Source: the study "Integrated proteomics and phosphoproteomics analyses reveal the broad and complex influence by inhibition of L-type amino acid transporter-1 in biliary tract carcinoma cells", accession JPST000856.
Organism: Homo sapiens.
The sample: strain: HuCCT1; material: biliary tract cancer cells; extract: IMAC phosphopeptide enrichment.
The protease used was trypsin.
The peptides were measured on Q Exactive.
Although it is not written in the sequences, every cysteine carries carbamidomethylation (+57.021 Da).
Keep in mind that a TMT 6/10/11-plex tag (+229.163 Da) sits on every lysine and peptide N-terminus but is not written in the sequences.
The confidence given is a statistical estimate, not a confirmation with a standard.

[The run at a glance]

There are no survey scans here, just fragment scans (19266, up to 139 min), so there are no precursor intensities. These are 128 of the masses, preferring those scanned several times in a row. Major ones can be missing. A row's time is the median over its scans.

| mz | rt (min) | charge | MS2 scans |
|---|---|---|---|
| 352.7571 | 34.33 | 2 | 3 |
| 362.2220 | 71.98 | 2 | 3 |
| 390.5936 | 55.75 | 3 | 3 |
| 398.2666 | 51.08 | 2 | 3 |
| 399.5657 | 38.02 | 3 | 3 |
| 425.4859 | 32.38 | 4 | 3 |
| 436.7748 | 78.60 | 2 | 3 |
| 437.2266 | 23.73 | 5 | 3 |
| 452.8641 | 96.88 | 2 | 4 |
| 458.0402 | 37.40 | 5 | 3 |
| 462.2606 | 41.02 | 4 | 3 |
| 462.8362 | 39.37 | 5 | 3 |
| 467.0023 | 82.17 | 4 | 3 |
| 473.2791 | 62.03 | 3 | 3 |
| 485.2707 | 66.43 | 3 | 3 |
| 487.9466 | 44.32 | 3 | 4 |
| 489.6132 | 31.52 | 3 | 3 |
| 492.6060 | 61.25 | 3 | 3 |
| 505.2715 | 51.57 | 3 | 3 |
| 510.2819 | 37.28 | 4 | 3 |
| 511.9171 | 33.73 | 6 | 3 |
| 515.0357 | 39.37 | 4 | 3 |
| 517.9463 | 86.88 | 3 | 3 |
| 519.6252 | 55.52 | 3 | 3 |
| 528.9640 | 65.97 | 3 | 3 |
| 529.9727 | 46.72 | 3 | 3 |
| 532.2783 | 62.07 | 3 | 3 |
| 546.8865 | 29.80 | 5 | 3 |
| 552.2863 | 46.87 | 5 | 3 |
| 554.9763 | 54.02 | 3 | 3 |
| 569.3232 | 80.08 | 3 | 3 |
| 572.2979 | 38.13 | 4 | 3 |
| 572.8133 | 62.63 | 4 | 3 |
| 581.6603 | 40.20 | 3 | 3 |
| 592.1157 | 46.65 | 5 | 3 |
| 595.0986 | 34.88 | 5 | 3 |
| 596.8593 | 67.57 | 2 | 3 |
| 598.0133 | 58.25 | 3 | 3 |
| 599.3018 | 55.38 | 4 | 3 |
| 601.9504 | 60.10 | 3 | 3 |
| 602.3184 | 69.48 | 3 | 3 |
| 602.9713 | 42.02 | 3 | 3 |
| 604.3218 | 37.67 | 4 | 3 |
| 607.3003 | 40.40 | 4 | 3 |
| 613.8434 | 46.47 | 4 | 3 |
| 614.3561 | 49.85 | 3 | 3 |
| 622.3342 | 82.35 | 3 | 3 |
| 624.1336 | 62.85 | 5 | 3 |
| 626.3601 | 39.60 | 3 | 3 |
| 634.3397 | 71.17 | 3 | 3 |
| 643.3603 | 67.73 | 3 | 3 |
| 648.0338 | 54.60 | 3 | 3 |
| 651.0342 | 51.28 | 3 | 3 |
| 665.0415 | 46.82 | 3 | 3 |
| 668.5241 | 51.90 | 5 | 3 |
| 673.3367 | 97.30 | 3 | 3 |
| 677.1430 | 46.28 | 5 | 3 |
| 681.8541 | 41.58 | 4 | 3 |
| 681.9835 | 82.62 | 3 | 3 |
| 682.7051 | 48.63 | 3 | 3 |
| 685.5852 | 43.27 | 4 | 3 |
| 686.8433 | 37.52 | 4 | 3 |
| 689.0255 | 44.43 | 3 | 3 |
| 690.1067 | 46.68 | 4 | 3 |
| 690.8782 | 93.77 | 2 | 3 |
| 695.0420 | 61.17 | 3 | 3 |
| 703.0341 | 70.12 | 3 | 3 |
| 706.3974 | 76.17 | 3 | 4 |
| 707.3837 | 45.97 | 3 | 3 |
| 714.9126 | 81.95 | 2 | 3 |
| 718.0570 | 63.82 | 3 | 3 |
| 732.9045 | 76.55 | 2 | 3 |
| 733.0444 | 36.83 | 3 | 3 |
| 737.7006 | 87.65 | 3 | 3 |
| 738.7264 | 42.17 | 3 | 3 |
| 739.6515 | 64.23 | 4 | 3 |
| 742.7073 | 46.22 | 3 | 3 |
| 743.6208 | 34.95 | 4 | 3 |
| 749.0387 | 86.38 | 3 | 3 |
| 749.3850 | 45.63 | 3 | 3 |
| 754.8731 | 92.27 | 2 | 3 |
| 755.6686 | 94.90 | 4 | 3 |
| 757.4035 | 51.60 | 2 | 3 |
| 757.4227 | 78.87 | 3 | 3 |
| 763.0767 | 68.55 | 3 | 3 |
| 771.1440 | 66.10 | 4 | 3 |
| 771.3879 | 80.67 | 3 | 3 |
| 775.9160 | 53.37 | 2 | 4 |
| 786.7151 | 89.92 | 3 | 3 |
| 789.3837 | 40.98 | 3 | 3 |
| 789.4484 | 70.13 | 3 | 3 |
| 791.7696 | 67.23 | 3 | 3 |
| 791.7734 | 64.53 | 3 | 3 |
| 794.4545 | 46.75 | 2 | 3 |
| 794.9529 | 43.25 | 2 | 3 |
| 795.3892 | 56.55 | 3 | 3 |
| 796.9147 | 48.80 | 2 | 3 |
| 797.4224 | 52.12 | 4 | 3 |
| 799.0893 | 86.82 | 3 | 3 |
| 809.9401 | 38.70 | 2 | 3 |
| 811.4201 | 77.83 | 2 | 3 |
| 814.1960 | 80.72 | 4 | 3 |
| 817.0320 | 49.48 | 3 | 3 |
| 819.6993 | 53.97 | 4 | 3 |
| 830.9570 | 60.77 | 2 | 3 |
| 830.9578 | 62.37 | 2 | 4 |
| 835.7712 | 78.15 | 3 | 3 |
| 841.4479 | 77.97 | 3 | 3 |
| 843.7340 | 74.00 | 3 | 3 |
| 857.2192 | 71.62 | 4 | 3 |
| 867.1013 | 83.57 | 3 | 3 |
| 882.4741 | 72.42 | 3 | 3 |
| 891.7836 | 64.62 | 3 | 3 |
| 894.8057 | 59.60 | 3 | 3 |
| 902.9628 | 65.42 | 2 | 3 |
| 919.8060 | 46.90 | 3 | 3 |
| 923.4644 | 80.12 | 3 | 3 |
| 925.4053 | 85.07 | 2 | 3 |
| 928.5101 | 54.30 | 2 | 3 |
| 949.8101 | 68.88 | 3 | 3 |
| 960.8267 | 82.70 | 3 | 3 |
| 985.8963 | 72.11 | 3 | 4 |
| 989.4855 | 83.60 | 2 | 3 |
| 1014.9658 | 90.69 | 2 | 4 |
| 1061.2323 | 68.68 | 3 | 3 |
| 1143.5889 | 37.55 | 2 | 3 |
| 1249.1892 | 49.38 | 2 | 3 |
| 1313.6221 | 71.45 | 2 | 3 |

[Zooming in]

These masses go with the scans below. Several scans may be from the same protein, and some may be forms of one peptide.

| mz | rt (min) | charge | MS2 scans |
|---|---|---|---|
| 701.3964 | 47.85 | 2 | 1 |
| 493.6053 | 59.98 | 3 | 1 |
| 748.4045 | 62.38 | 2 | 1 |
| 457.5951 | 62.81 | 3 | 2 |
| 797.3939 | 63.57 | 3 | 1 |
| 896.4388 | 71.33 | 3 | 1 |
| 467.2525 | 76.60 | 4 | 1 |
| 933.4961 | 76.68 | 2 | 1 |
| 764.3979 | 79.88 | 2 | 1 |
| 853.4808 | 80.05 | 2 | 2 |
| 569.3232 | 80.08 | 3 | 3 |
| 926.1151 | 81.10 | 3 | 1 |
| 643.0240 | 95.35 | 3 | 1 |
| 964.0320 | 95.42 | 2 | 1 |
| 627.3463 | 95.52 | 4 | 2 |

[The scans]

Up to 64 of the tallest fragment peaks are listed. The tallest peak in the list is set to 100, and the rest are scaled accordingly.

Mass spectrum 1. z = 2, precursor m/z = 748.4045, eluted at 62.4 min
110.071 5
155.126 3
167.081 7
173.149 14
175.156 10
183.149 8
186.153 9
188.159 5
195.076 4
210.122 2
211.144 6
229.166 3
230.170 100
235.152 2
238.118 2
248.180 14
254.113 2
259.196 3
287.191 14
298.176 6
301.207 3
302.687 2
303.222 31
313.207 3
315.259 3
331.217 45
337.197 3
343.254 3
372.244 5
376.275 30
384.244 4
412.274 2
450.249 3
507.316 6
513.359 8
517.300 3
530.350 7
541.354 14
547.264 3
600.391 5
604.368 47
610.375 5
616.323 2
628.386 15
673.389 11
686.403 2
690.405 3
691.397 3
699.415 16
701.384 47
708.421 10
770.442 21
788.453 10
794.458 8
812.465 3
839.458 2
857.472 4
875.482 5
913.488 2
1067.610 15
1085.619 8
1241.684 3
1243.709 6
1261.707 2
Proposed peptide: TPLSPS(ph)PMK, probability 0.90 or TPLS(ph)PSPMK, probability 0.05
Protein: Cytospin-A (SPECC1L, Q69YQ0)
Fragment ions (first sequence): 376.275 -> y1; 507.316 -> y2; 604.368 -> y3; 331.217 -> b1; 541.354 -> b3; 628.386 -> b4; 673.389 -> y4-H3PO4; 337.197 -> y4-H3PO4 2+; 770.442 -> y5-H3PO4; 857.472 -> y6-H3PO4; 1067.610 -> y8-H3PO4; 610.375 -> b4-H2O; 794.458 -> b6-H3PO4; 303.222 -> a1; 513.359 -> a3; 600.391 -> a4; 699.415 -> p-H3PO4 2+; 183.149 -> internal-PL-CO; 211.144 -> internal-PL; 298.176 -> internal-PLS; 230.170 -> intact tag

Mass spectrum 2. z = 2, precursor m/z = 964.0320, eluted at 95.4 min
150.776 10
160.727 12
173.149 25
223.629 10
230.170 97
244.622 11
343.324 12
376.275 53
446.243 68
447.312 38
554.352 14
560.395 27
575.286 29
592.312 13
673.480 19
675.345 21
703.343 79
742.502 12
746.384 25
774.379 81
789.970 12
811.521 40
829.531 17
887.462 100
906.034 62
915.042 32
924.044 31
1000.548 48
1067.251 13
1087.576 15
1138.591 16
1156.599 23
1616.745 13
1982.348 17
Proposed peptide: TDEQALLSS(ph)ILAK, probability 0.99
Protein: Ragulator complex protein LAMTOR1 (LAMTOR1, Q6IAA8)
Fragment ions: 376.275 -> y1; 447.312 -> y2; 560.395 -> y3; 673.480 -> y4; 446.243 -> b2; 575.286 -> b3; 703.343 -> b4; 774.379 -> b5; 887.462 -> b6; 1000.548 -> b7; 1087.576 -> b8; 742.502 -> y5-H3PO4; 829.531 -> y6-H3PO4; 1156.599 -> b9-H3PO4; 675.345 -> a4; 746.384 -> a5; 915.042 -> p-H3PO4 2+; 230.170 -> intact tag

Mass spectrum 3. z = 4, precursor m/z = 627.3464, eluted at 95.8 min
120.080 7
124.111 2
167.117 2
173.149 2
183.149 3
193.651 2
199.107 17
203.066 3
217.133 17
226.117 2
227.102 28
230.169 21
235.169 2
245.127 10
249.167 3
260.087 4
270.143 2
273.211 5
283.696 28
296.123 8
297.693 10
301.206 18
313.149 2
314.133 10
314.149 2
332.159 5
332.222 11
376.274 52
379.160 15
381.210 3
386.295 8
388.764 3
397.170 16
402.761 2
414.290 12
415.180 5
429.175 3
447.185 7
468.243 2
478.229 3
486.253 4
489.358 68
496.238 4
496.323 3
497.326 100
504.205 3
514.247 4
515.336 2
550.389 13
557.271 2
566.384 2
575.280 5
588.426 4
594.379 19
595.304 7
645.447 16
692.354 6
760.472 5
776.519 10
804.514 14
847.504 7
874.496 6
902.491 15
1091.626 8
Proposed peptide: AIT(ph)PPLPESTVPFSN(deam)GVLK, probability 0.90
Protein: A-kinase anchor protein 1, mitochondrial (AKAP1, Q92667)
Fragment ions: 376.274 -> y1; 489.358 -> y2; 588.426 -> y3; 645.447 -> y4; 760.472 -> y5; 847.504 -> y6; 1091.626 -> y8; 301.206 -> b1; 414.290 -> b2; 595.304 -> b3; 692.354 -> b4; 902.491 -> b6; 497.326 -> b3-H3PO4; 594.379 -> b4-H3PO4; 804.514 -> b6-H3PO4; 273.211 -> a1; 386.295 -> a2; 874.496 -> a6; 199.107 -> internal-PE-CO; 203.066 -> internal-SN(deam); 217.133 -> internal-PF-CO; 227.102 -> internal-PE; 245.127 -> internal-PF; 260.087 -> internal-SN(deam)G; 296.123 -> internal-PES-H2O; 314.133 -> internal-PES; 314.149 -> internal-PFS-H2O; 332.159 -> internal-PFS; 415.180 -> internal-PEST; 447.185 -> internal-PFSN(deam); 504.205 -> internal-PFSN(deam)G; 514.247 -> internal-PESTV; 120.080 -> immonium F; 230.169 -> intact tag

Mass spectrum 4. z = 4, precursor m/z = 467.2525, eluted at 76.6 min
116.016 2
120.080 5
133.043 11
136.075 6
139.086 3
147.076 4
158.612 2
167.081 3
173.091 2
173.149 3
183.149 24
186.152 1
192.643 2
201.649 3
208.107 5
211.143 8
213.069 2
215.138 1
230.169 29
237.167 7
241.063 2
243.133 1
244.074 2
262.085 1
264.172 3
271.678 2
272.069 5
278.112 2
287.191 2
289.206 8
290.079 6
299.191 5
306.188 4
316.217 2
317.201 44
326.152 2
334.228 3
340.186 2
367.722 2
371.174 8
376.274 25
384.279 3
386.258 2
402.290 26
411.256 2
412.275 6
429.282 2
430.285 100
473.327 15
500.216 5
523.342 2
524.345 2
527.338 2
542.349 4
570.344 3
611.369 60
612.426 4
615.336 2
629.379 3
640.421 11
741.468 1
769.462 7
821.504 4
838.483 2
Proposed peptide: SIPLECPLSS(ph)PK, probability 0.95
Protein: A-kinase anchor protein 1, mitochondrial (AKAP1, Q92667)
Fragment ions: 376.274 -> y1; 473.327 -> y2; 237.167 -> y2 2+; 317.201 -> b1; 430.285 -> b2; 527.338 -> b3; 640.421 -> b4; 769.462 -> b5; 542.349 -> y3-H3PO4; 271.678 -> y3-H3PO4 2+; 629.379 -> y4-H3PO4; 412.275 -> b2-H2O; 289.206 -> a1; 402.290 -> a2; 612.426 -> a4; 741.468 -> a5; 183.149 -> internal-IP-CO; 211.143 -> internal-IP; 215.138 -> internal-LE-CO; 243.133 -> internal-LE; 262.085 -> internal-EC-CO; 272.069 -> internal-EC-H2O; 290.079 -> internal-EC; 340.186 -> internal-PLE; 371.174 -> internal-CPL; 500.216 -> internal-PLEC; 133.043 -> immonium C(cam); 230.169 -> intact tag

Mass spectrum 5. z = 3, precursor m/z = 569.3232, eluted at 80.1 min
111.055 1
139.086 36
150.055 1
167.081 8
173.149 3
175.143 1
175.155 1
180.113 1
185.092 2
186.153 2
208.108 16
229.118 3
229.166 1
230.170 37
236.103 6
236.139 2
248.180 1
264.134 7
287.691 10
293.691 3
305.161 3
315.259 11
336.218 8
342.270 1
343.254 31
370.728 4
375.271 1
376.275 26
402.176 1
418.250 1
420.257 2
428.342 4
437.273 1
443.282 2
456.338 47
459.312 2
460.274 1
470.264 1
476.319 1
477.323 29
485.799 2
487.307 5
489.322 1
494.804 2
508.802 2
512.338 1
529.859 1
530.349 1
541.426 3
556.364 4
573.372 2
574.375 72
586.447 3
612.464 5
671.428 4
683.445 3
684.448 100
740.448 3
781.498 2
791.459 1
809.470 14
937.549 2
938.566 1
Proposed peptide: LLLDPSS(ph)PPTK, probability 0.95
Protein: Ragulator complex protein LAMTOR1 (LAMTOR1, Q6IAA8)
Fragment ions: 376.275 -> y1; 477.323 -> y2; 574.375 -> y3; 287.691 -> y3 2+; 671.428 -> y4; 336.218 -> y4 2+; 343.254 -> b1; 456.338 -> b2; 684.448 -> b4; 781.498 -> b5; 459.312 -> y2-H2O; 556.364 -> y3-H2O; 740.448 -> y5-H3PO4; 370.728 -> y5-H3PO4 2+; 937.549 -> b7-H3PO4; 315.259 -> a1; 428.342 -> a2; 541.426 -> a3; 167.081 -> internal-PS-H2O; 185.092 -> internal-PS; 229.118 -> internal-LD; 230.170 -> intact tag

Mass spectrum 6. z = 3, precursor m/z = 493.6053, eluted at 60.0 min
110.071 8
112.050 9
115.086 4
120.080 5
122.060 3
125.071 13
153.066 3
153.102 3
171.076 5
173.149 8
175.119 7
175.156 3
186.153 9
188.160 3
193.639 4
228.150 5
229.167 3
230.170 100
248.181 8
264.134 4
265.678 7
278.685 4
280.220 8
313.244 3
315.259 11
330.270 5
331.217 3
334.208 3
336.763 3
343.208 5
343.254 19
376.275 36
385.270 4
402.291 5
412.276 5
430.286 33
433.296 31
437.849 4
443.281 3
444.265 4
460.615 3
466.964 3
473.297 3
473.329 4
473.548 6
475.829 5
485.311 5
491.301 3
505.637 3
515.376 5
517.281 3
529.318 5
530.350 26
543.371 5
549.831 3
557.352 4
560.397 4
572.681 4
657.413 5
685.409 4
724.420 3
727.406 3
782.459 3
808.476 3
Proposed peptide: no reliable match

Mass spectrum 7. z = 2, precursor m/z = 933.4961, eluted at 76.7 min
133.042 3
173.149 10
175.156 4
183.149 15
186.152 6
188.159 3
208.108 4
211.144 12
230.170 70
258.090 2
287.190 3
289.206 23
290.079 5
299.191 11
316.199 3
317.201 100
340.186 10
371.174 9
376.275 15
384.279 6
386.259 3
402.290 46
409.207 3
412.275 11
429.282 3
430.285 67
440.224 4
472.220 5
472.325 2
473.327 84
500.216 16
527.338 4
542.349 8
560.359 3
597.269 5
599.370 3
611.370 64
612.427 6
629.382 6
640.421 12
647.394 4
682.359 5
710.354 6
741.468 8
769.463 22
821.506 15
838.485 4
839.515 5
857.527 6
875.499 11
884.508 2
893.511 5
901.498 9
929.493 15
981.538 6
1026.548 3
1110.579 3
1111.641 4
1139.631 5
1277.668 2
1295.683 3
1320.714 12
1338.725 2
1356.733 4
The same neutral mass as scan 4, in a different charge state and at about the same time. A modification may sit on another residue here, which would move the fragments between the two sites. Shared peaks include that scan's b1, b2, b3, b4, b5, y1 and y2.
Proposed peptide: SIPLECPLS(ph)SPK, probability 0.60 or SIPLECPLSS(ph)PK, probability 0.40
Protein: A-kinase anchor protein 1, mitochondrial (AKAP1, Q92667)
Fragment ions (first sequence): 376.275 -> y1; 473.327 -> y2; 560.359 -> y3; 317.201 -> b1; 430.285 -> b2; 527.338 -> b3; 640.421 -> b4; 769.463 -> b5; 929.493 -> b6; 1026.548 -> b7; 1139.631 -> b8; 542.349 -> y3-H2O; 629.382 -> y4-H3PO4; 839.515 -> y6-H3PO4; 1338.725 -> y10-H3PO4; 412.275 -> b2-H2O; 1295.683 -> b10-H3PO4; 289.206 -> a1; 402.290 -> a2; 612.427 -> a4; 741.468 -> a5; 901.498 -> a6; 1111.641 -> a8; 884.508 -> p-H3PO4 2+; 183.149 -> internal-IP-CO; 211.144 -> internal-IP; 258.090 -> internal-CP; 290.079 -> internal-EC; 340.186 -> internal-PLE; 371.174 -> internal-CPL; 500.216 -> internal-PLEC; 597.269 -> internal-PLECP; 710.354 -> internal-PLECPL; 133.042 -> immonium C(cam); 230.170 -> intact tag

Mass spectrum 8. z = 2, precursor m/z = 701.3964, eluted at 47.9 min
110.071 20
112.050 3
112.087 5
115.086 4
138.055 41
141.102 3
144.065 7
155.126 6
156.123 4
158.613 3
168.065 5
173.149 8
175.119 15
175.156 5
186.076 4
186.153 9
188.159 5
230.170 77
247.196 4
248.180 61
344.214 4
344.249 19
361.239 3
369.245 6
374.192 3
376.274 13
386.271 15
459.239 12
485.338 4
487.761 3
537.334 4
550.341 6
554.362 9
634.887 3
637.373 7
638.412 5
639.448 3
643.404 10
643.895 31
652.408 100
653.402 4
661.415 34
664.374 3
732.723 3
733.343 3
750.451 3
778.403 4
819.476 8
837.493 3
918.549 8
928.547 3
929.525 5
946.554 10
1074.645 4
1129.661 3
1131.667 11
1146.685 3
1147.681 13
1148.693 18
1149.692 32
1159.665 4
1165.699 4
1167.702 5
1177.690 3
Proposed peptide: RVS(ph)ISSSK, probability 0.99
Protein: PDZ domain-containing protein 2 (PDZD2, O15018)
Fragment ions: 376.274 -> y1; 550.341 -> y3; 637.373 -> y4; 750.451 -> y5; 459.239 -> y6 2+; 386.271 -> b1; 485.338 -> b2; 819.476 -> y6-H3PO4; 918.549 -> y7-H3PO4; 554.362 -> b3-H3PO4; 928.547 -> b7-H3PO4; 652.408 -> p-H3PO4 2+; 112.087 -> immonium R-NH3; 230.170 -> intact tag

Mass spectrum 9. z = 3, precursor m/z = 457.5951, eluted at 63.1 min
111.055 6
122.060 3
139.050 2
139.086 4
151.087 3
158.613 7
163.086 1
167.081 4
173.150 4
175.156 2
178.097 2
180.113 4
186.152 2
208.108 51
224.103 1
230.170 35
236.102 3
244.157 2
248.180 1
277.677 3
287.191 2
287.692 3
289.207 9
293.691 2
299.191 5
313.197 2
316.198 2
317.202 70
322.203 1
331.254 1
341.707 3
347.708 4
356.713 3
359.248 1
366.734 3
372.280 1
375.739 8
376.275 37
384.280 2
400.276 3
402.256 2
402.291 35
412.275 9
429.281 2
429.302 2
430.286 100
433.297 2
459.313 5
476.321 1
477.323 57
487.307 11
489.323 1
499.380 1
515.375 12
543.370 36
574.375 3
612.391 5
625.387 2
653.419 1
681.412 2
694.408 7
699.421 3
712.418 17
Proposed peptide: SLLSS(ph)PTK, probability 0.90 or SLLS(ph)SPTK, probability 0.10
Protein: A-kinase anchor protein 1, mitochondrial (AKAP1, Q92667)
Fragment ions (first sequence): 376.275 -> y1; 477.323 -> y2; 574.375 -> y3; 287.692 -> y3 2+; 317.202 -> b1; 430.286 -> b2; 543.370 -> b3; 359.248 -> y1-NH3; 459.313 -> y2-H2O; 322.203 -> y4-H3PO4 2+; 412.275 -> b2-H2O; 612.391 -> b4-H2O; 699.421 -> b5-H3PO4; 289.207 -> a1; 402.291 -> a2; 515.375 -> a3; 230.170 -> intact tag

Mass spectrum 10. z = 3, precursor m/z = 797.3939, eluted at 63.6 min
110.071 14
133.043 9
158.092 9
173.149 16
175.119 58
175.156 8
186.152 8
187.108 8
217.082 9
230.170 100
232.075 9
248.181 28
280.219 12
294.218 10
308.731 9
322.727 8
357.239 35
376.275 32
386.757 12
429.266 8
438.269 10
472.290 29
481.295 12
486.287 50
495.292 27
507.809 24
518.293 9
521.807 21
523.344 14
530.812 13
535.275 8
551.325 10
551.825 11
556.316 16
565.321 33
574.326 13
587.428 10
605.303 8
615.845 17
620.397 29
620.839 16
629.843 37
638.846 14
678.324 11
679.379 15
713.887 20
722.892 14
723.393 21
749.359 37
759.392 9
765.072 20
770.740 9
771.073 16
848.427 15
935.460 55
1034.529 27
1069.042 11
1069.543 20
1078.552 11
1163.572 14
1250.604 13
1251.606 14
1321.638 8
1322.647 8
Proposed peptide: KGS(ph)SGNASEVSVACLTER, probability 0.85 or KGSS(ph)GNASEVSVACLTER, probability 0.05
Protein: Cytospin-A (SPECC1L, Q69YQ0)
Fragment ions (first sequence): 175.119 -> y1; 518.293 -> y4; 678.324 -> y5; 749.359 -> y6; 848.427 -> y7; 935.460 -> y8; 1034.529 -> y9; 1163.572 -> y10; 1250.604 -> y11; 1321.638 -> y12; 587.428 -> b1; 294.218 -> b1 2+; 322.727 -> b2 2+; 1069.543 -> b6; 535.275 -> b6 2+; 158.092 -> y1-NH3; 357.239 -> b3-H3PO4 2+; 429.266 -> b5-H3PO4 2+; 486.287 -> b6-H3PO4 2+; 521.807 -> b7-H3PO4 2+; 565.321 -> b8-H3PO4 2+; 605.303 -> b8-H2O 2+; 629.843 -> b9-H3PO4 2+; 679.379 -> b10-H3PO4 2+; 722.892 -> b11-H3PO4 2+; 187.108 -> internal-VS; 217.082 -> internal-SE; 232.075 -> internal-AC; 133.043 -> immonium C(cam); 230.170 -> intact tag; 723.393 -> b11-H3PO4 2+ iso1; 1251.606 -> y11 iso1; 1322.647 -> y12 iso1

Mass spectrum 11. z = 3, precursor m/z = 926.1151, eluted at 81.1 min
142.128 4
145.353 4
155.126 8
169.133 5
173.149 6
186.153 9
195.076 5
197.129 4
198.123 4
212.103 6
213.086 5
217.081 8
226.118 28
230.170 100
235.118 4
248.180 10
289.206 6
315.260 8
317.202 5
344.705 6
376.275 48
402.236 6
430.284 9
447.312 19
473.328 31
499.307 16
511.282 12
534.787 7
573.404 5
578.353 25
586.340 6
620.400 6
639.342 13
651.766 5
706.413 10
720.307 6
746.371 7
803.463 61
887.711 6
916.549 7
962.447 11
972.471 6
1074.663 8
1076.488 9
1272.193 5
Proposed peptide: SLS(ph)SCSENQSEAGTLLPQMAK, probability 0.75 or SLSS(ph)CSENQSEAGTLLPQMAK, probability 0.15 or SLSSCS(ph)ENQSEAGTLLPQMAK, probability 0.05
Protein: PDZ domain-containing protein 2 (PDZD2, O15018)
Fragment ions (first sequence): 376.275 -> y1; 447.312 -> y2; 578.353 -> y3; 706.413 -> y4; 803.463 -> y5; 402.236 -> y5 2+; 916.549 -> y6; 317.202 -> b1; 430.284 -> b2; 499.307 -> b3-H3PO4; 586.340 -> b4-H3PO4; 746.371 -> b5-H3PO4; 962.447 -> b7-H3PO4; 1076.488 -> b8-H3PO4; 289.206 -> a1; 198.123 -> internal-PQ-CO; 217.081 -> internal-SE; 226.118 -> internal-PQ; 230.170 -> intact tag

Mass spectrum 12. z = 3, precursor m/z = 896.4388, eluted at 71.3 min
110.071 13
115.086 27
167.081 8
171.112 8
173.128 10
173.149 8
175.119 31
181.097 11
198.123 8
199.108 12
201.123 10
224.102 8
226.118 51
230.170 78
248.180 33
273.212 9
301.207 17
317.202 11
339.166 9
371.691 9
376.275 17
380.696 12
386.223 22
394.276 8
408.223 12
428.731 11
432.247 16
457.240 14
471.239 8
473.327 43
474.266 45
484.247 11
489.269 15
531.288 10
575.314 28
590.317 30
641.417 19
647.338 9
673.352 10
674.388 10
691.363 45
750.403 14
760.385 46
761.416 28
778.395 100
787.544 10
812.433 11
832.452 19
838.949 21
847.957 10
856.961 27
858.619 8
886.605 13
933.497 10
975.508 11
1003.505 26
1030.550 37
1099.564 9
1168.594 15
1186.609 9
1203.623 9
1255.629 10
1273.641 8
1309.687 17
Proposed peptide: AMGTTSPQLSLSSS(ph)PTASVTPTTR, probability 0.90 or AMGTTSPQLSLSS(ph)SPTASVTPTTR, probability 0.05
Protein: Cytospin-A (SPECC1L, Q69YQ0)
Fragment ions (first sequence): 175.119 -> y1; 474.266 -> y4; 575.314 -> y5; 674.388 -> y6; 761.416 -> y7; 832.452 -> y8; 933.497 -> y9; 1030.550 -> y10; 301.207 -> b1; 432.247 -> b2; 489.269 -> b3; 590.317 -> b4; 691.363 -> b5; 778.395 -> b6; 1003.505 -> b8; 1203.623 -> b10; 457.240 -> y4-NH3; 1273.641 -> y13-H3PO4; 673.352 -> b5-H2O; 760.385 -> b6-H2O; 1099.564 -> b9-NH3; 273.212 -> a1; 750.403 -> a6; 975.508 -> a8; 171.112 -> internal-PT-CO; 173.128 -> internal-LS-CO; 181.097 -> internal-PT-H2O; 198.123 -> internal-PQ-CO; 199.108 -> internal-PT; 201.123 -> internal-LS; 226.118 -> internal-PQ; 230.170 -> intact tag

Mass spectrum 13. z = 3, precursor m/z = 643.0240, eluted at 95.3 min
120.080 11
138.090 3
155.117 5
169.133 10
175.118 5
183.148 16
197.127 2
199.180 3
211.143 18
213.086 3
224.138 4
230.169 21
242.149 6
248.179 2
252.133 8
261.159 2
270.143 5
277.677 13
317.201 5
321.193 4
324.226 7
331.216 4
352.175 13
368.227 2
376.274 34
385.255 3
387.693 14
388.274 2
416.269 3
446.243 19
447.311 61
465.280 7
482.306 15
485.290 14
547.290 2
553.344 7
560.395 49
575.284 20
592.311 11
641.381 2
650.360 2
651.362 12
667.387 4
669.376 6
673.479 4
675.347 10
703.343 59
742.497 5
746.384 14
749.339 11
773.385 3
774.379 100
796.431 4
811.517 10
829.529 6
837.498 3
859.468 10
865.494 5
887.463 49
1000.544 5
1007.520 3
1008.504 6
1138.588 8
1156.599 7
Same neutral mass as scan 2, in a different charge state and at about the same time. Recurring here: scan 2's b4, b5, b6, b7, y1, y2, y3 and y4.
Proposed peptide: TDEQALLSS(ph)ILAK, probability 0.70 or TDEQALLS(ph)SILAK, probability 0.30
Protein: Ragulator complex protein LAMTOR1 (LAMTOR1, Q6IAA8)
Fragment ions (first sequence): 376.274 -> y1; 447.311 -> y2; 560.395 -> y3; 673.479 -> y4; 331.216 -> b1; 446.243 -> b2; 575.284 -> b3; 703.343 -> b4; 774.379 -> b5; 887.463 -> b6; 1000.544 -> b7; 742.497 -> y5-H3PO4; 829.529 -> y6-H3PO4; 1156.599 -> b9-H3PO4; 547.290 -> a3; 675.347 -> a4; 746.384 -> a5; 859.468 -> a6; 230.169 -> intact tag

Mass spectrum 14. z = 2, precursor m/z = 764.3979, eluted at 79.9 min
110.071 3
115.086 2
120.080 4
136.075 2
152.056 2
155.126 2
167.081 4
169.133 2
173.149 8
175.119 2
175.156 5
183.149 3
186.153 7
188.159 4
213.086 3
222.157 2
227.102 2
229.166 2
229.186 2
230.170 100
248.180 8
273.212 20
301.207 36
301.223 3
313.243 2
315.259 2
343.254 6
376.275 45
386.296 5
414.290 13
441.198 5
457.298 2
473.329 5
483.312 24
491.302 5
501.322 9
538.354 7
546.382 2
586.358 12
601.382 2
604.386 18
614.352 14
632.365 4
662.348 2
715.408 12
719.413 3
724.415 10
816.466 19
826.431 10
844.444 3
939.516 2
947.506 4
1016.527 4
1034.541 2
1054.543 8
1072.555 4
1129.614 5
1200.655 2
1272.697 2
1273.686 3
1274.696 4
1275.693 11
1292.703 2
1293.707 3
Proposed peptide: ALS(ph)MPDLDK, probability 0.99
Protein: PDZ domain-containing protein 2 (PDZD2, O15018)
Fragment ions: 376.275 -> y1; 491.302 -> y2; 604.386 -> y3; 719.413 -> y4; 816.466 -> y5; 947.506 -> y6; 301.207 -> b1; 414.290 -> b2; 1016.527 -> y7-H3PO4; 1129.614 -> y8-H3PO4; 483.312 -> b3-H3PO4; 614.352 -> b4-H3PO4; 826.431 -> b6-H3PO4; 939.516 -> b7-H3PO4; 1054.543 -> b8-H3PO4; 273.212 -> a1; 386.296 -> a2; 715.408 -> p-H3PO4 2+; 213.086 -> internal-PD; 441.198 -> internal-PDLD; 230.170 -> intact tag

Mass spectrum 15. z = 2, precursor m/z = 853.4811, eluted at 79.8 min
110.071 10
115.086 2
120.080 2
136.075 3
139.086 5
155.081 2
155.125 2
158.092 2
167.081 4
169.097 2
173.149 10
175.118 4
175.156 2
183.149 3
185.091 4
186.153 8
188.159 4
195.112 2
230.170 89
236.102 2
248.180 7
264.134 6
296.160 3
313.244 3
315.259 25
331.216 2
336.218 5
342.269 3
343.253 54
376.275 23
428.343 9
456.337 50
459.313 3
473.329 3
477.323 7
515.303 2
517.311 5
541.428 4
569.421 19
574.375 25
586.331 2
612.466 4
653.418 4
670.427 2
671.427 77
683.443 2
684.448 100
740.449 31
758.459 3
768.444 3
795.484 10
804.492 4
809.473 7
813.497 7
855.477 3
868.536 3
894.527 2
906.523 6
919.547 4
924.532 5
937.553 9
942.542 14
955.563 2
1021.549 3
The same neutral mass as scan 5, at another charge and at about the same time. The peaks in common include scan 5's b1, b2, b4, y1, y2, y3 and y4.
Proposed peptide: LLLDPSS(ph)PPTK, probability 0.95
Protein: Ragulator complex protein LAMTOR1 (LAMTOR1, Q6IAA8)
Fragment ions: 376.275 -> y1; 477.323 -> y2; 574.375 -> y3; 671.427 -> y4; 343.253 -> b1; 456.337 -> b2; 569.421 -> b3; 684.448 -> b4; 868.536 -> b6; 459.313 -> y2-H2O; 653.418 -> y4-H2O; 740.449 -> y5-H3PO4; 924.532 -> y7-H3PO4; 937.553 -> b7-H3PO4; 315.259 -> a1; 428.343 -> a2; 541.428 -> a3; 804.492 -> p-H3PO4 2+; 167.081 -> internal-PS-H2O; 185.091 -> internal-PS; 195.112 -> internal-PP; 296.160 -> internal-PPT; 230.170 -> intact tag

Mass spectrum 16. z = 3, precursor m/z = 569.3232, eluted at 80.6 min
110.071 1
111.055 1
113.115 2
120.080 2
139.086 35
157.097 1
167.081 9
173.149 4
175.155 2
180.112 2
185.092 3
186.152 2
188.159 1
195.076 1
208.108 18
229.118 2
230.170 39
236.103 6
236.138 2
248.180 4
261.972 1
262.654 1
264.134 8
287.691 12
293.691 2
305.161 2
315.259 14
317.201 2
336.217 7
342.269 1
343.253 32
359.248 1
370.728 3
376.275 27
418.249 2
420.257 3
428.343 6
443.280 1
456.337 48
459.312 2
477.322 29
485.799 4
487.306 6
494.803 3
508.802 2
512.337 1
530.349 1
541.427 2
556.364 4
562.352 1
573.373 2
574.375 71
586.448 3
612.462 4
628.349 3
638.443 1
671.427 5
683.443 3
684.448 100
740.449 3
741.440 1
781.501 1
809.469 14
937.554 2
The same precursor as scan 5. Recurring here: scan 5's b4, b5, y1, y2, y3, y3 2+, y4 and y4 2+.
Proposed peptide: LLLDPSS(ph)PPTK, probability 0.95
Protein: Ragulator complex protein LAMTOR1 (LAMTOR1, Q6IAA8)
Fragment ions: 376.275 -> y1; 477.322 -> y2; 574.375 -> y3; 287.691 -> y3 2+; 671.427 -> y4; 336.217 -> y4 2+; 343.253 -> b1; 456.337 -> b2; 684.448 -> b4; 781.501 -> b5; 359.248 -> y1-NH3; 459.312 -> y2-H2O; 556.364 -> y3-H2O; 740.449 -> y5-H3PO4; 370.728 -> y5-H3PO4 2+; 937.554 -> b7-H3PO4; 315.259 -> a1; 428.343 -> a2; 541.427 -> a3; 157.097 -> internal-PS-CO; 167.081 -> internal-PS-H2O; 185.092 -> internal-PS; 229.118 -> internal-LD; 230.170 -> intact tag

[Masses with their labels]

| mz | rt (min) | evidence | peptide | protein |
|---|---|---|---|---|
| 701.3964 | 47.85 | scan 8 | RVS(ph)ISSSK | PDZD2 |
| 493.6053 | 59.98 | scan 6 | unassigned | - |
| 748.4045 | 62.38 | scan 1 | TPLSPS(ph)PMK (site uncertain) | SPECC1L |
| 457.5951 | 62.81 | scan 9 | SLLSS(ph)PTK (site uncertain) | AKAP1 |
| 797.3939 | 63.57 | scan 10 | KGS(ph)SGNASEVSVACLTER (site uncertain) | SPECC1L |
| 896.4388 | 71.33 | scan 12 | AMGTTSPQLSLSSS(ph)PTASVTPTTR (site uncertain) | SPECC1L |
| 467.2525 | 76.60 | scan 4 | SIPLECPLSS(ph)PK | AKAP1 |
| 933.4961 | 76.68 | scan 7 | SIPLECPLS(ph)SPK (site uncertain) | AKAP1 |
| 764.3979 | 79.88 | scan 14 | ALS(ph)MPDLDK | PDZD2 |
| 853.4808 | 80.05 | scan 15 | LLLDPSS(ph)PPTK | LAMTOR1 |
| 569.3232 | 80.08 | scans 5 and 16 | LLLDPSS(ph)PPTK | LAMTOR1 |
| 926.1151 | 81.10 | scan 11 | SLS(ph)SCSENQSEAGTLLPQMAK (site uncertain) | PDZD2 |
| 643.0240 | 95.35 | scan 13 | TDEQALLSS(ph)ILAK (site uncertain) | LAMTOR1 |
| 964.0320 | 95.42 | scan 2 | TDEQALLSS(ph)ILAK | LAMTOR1 |
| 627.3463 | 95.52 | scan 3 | AIT(ph)PPLPESTVPFSN(deam)GVLK | AKAP1 |

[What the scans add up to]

- Scans 1, 10 and 12: 3 peptides of Cytospin-A (SPECC1L, Q69YQ0). These scans cover residues 382-399, 865-873 and 968-991 of its 1117 residues.
- Scans 2, 5, 13, 15 and 16: 2 peptides of Ragulator complex protein LAMTOR1 (LAMTOR1, Q6IAA8). These scans cover residues 21-31 and 48-60 of its 161 residues.
- Scans 3, 4, 7 and 9: 3 peptides of A-kinase anchor protein 1, mitochondrial (AKAP1, Q92667). These scans cover residues 142-153, 441-448 and 531-549 of its 903 residues.
- Scans 8, 11 and 14: 3 peptides of PDZ domain-containing protein 2 (PDZD2, O15018). These scans cover residues 1003-1010, 2396-2416 and 2487-2495 of its 2839 residues.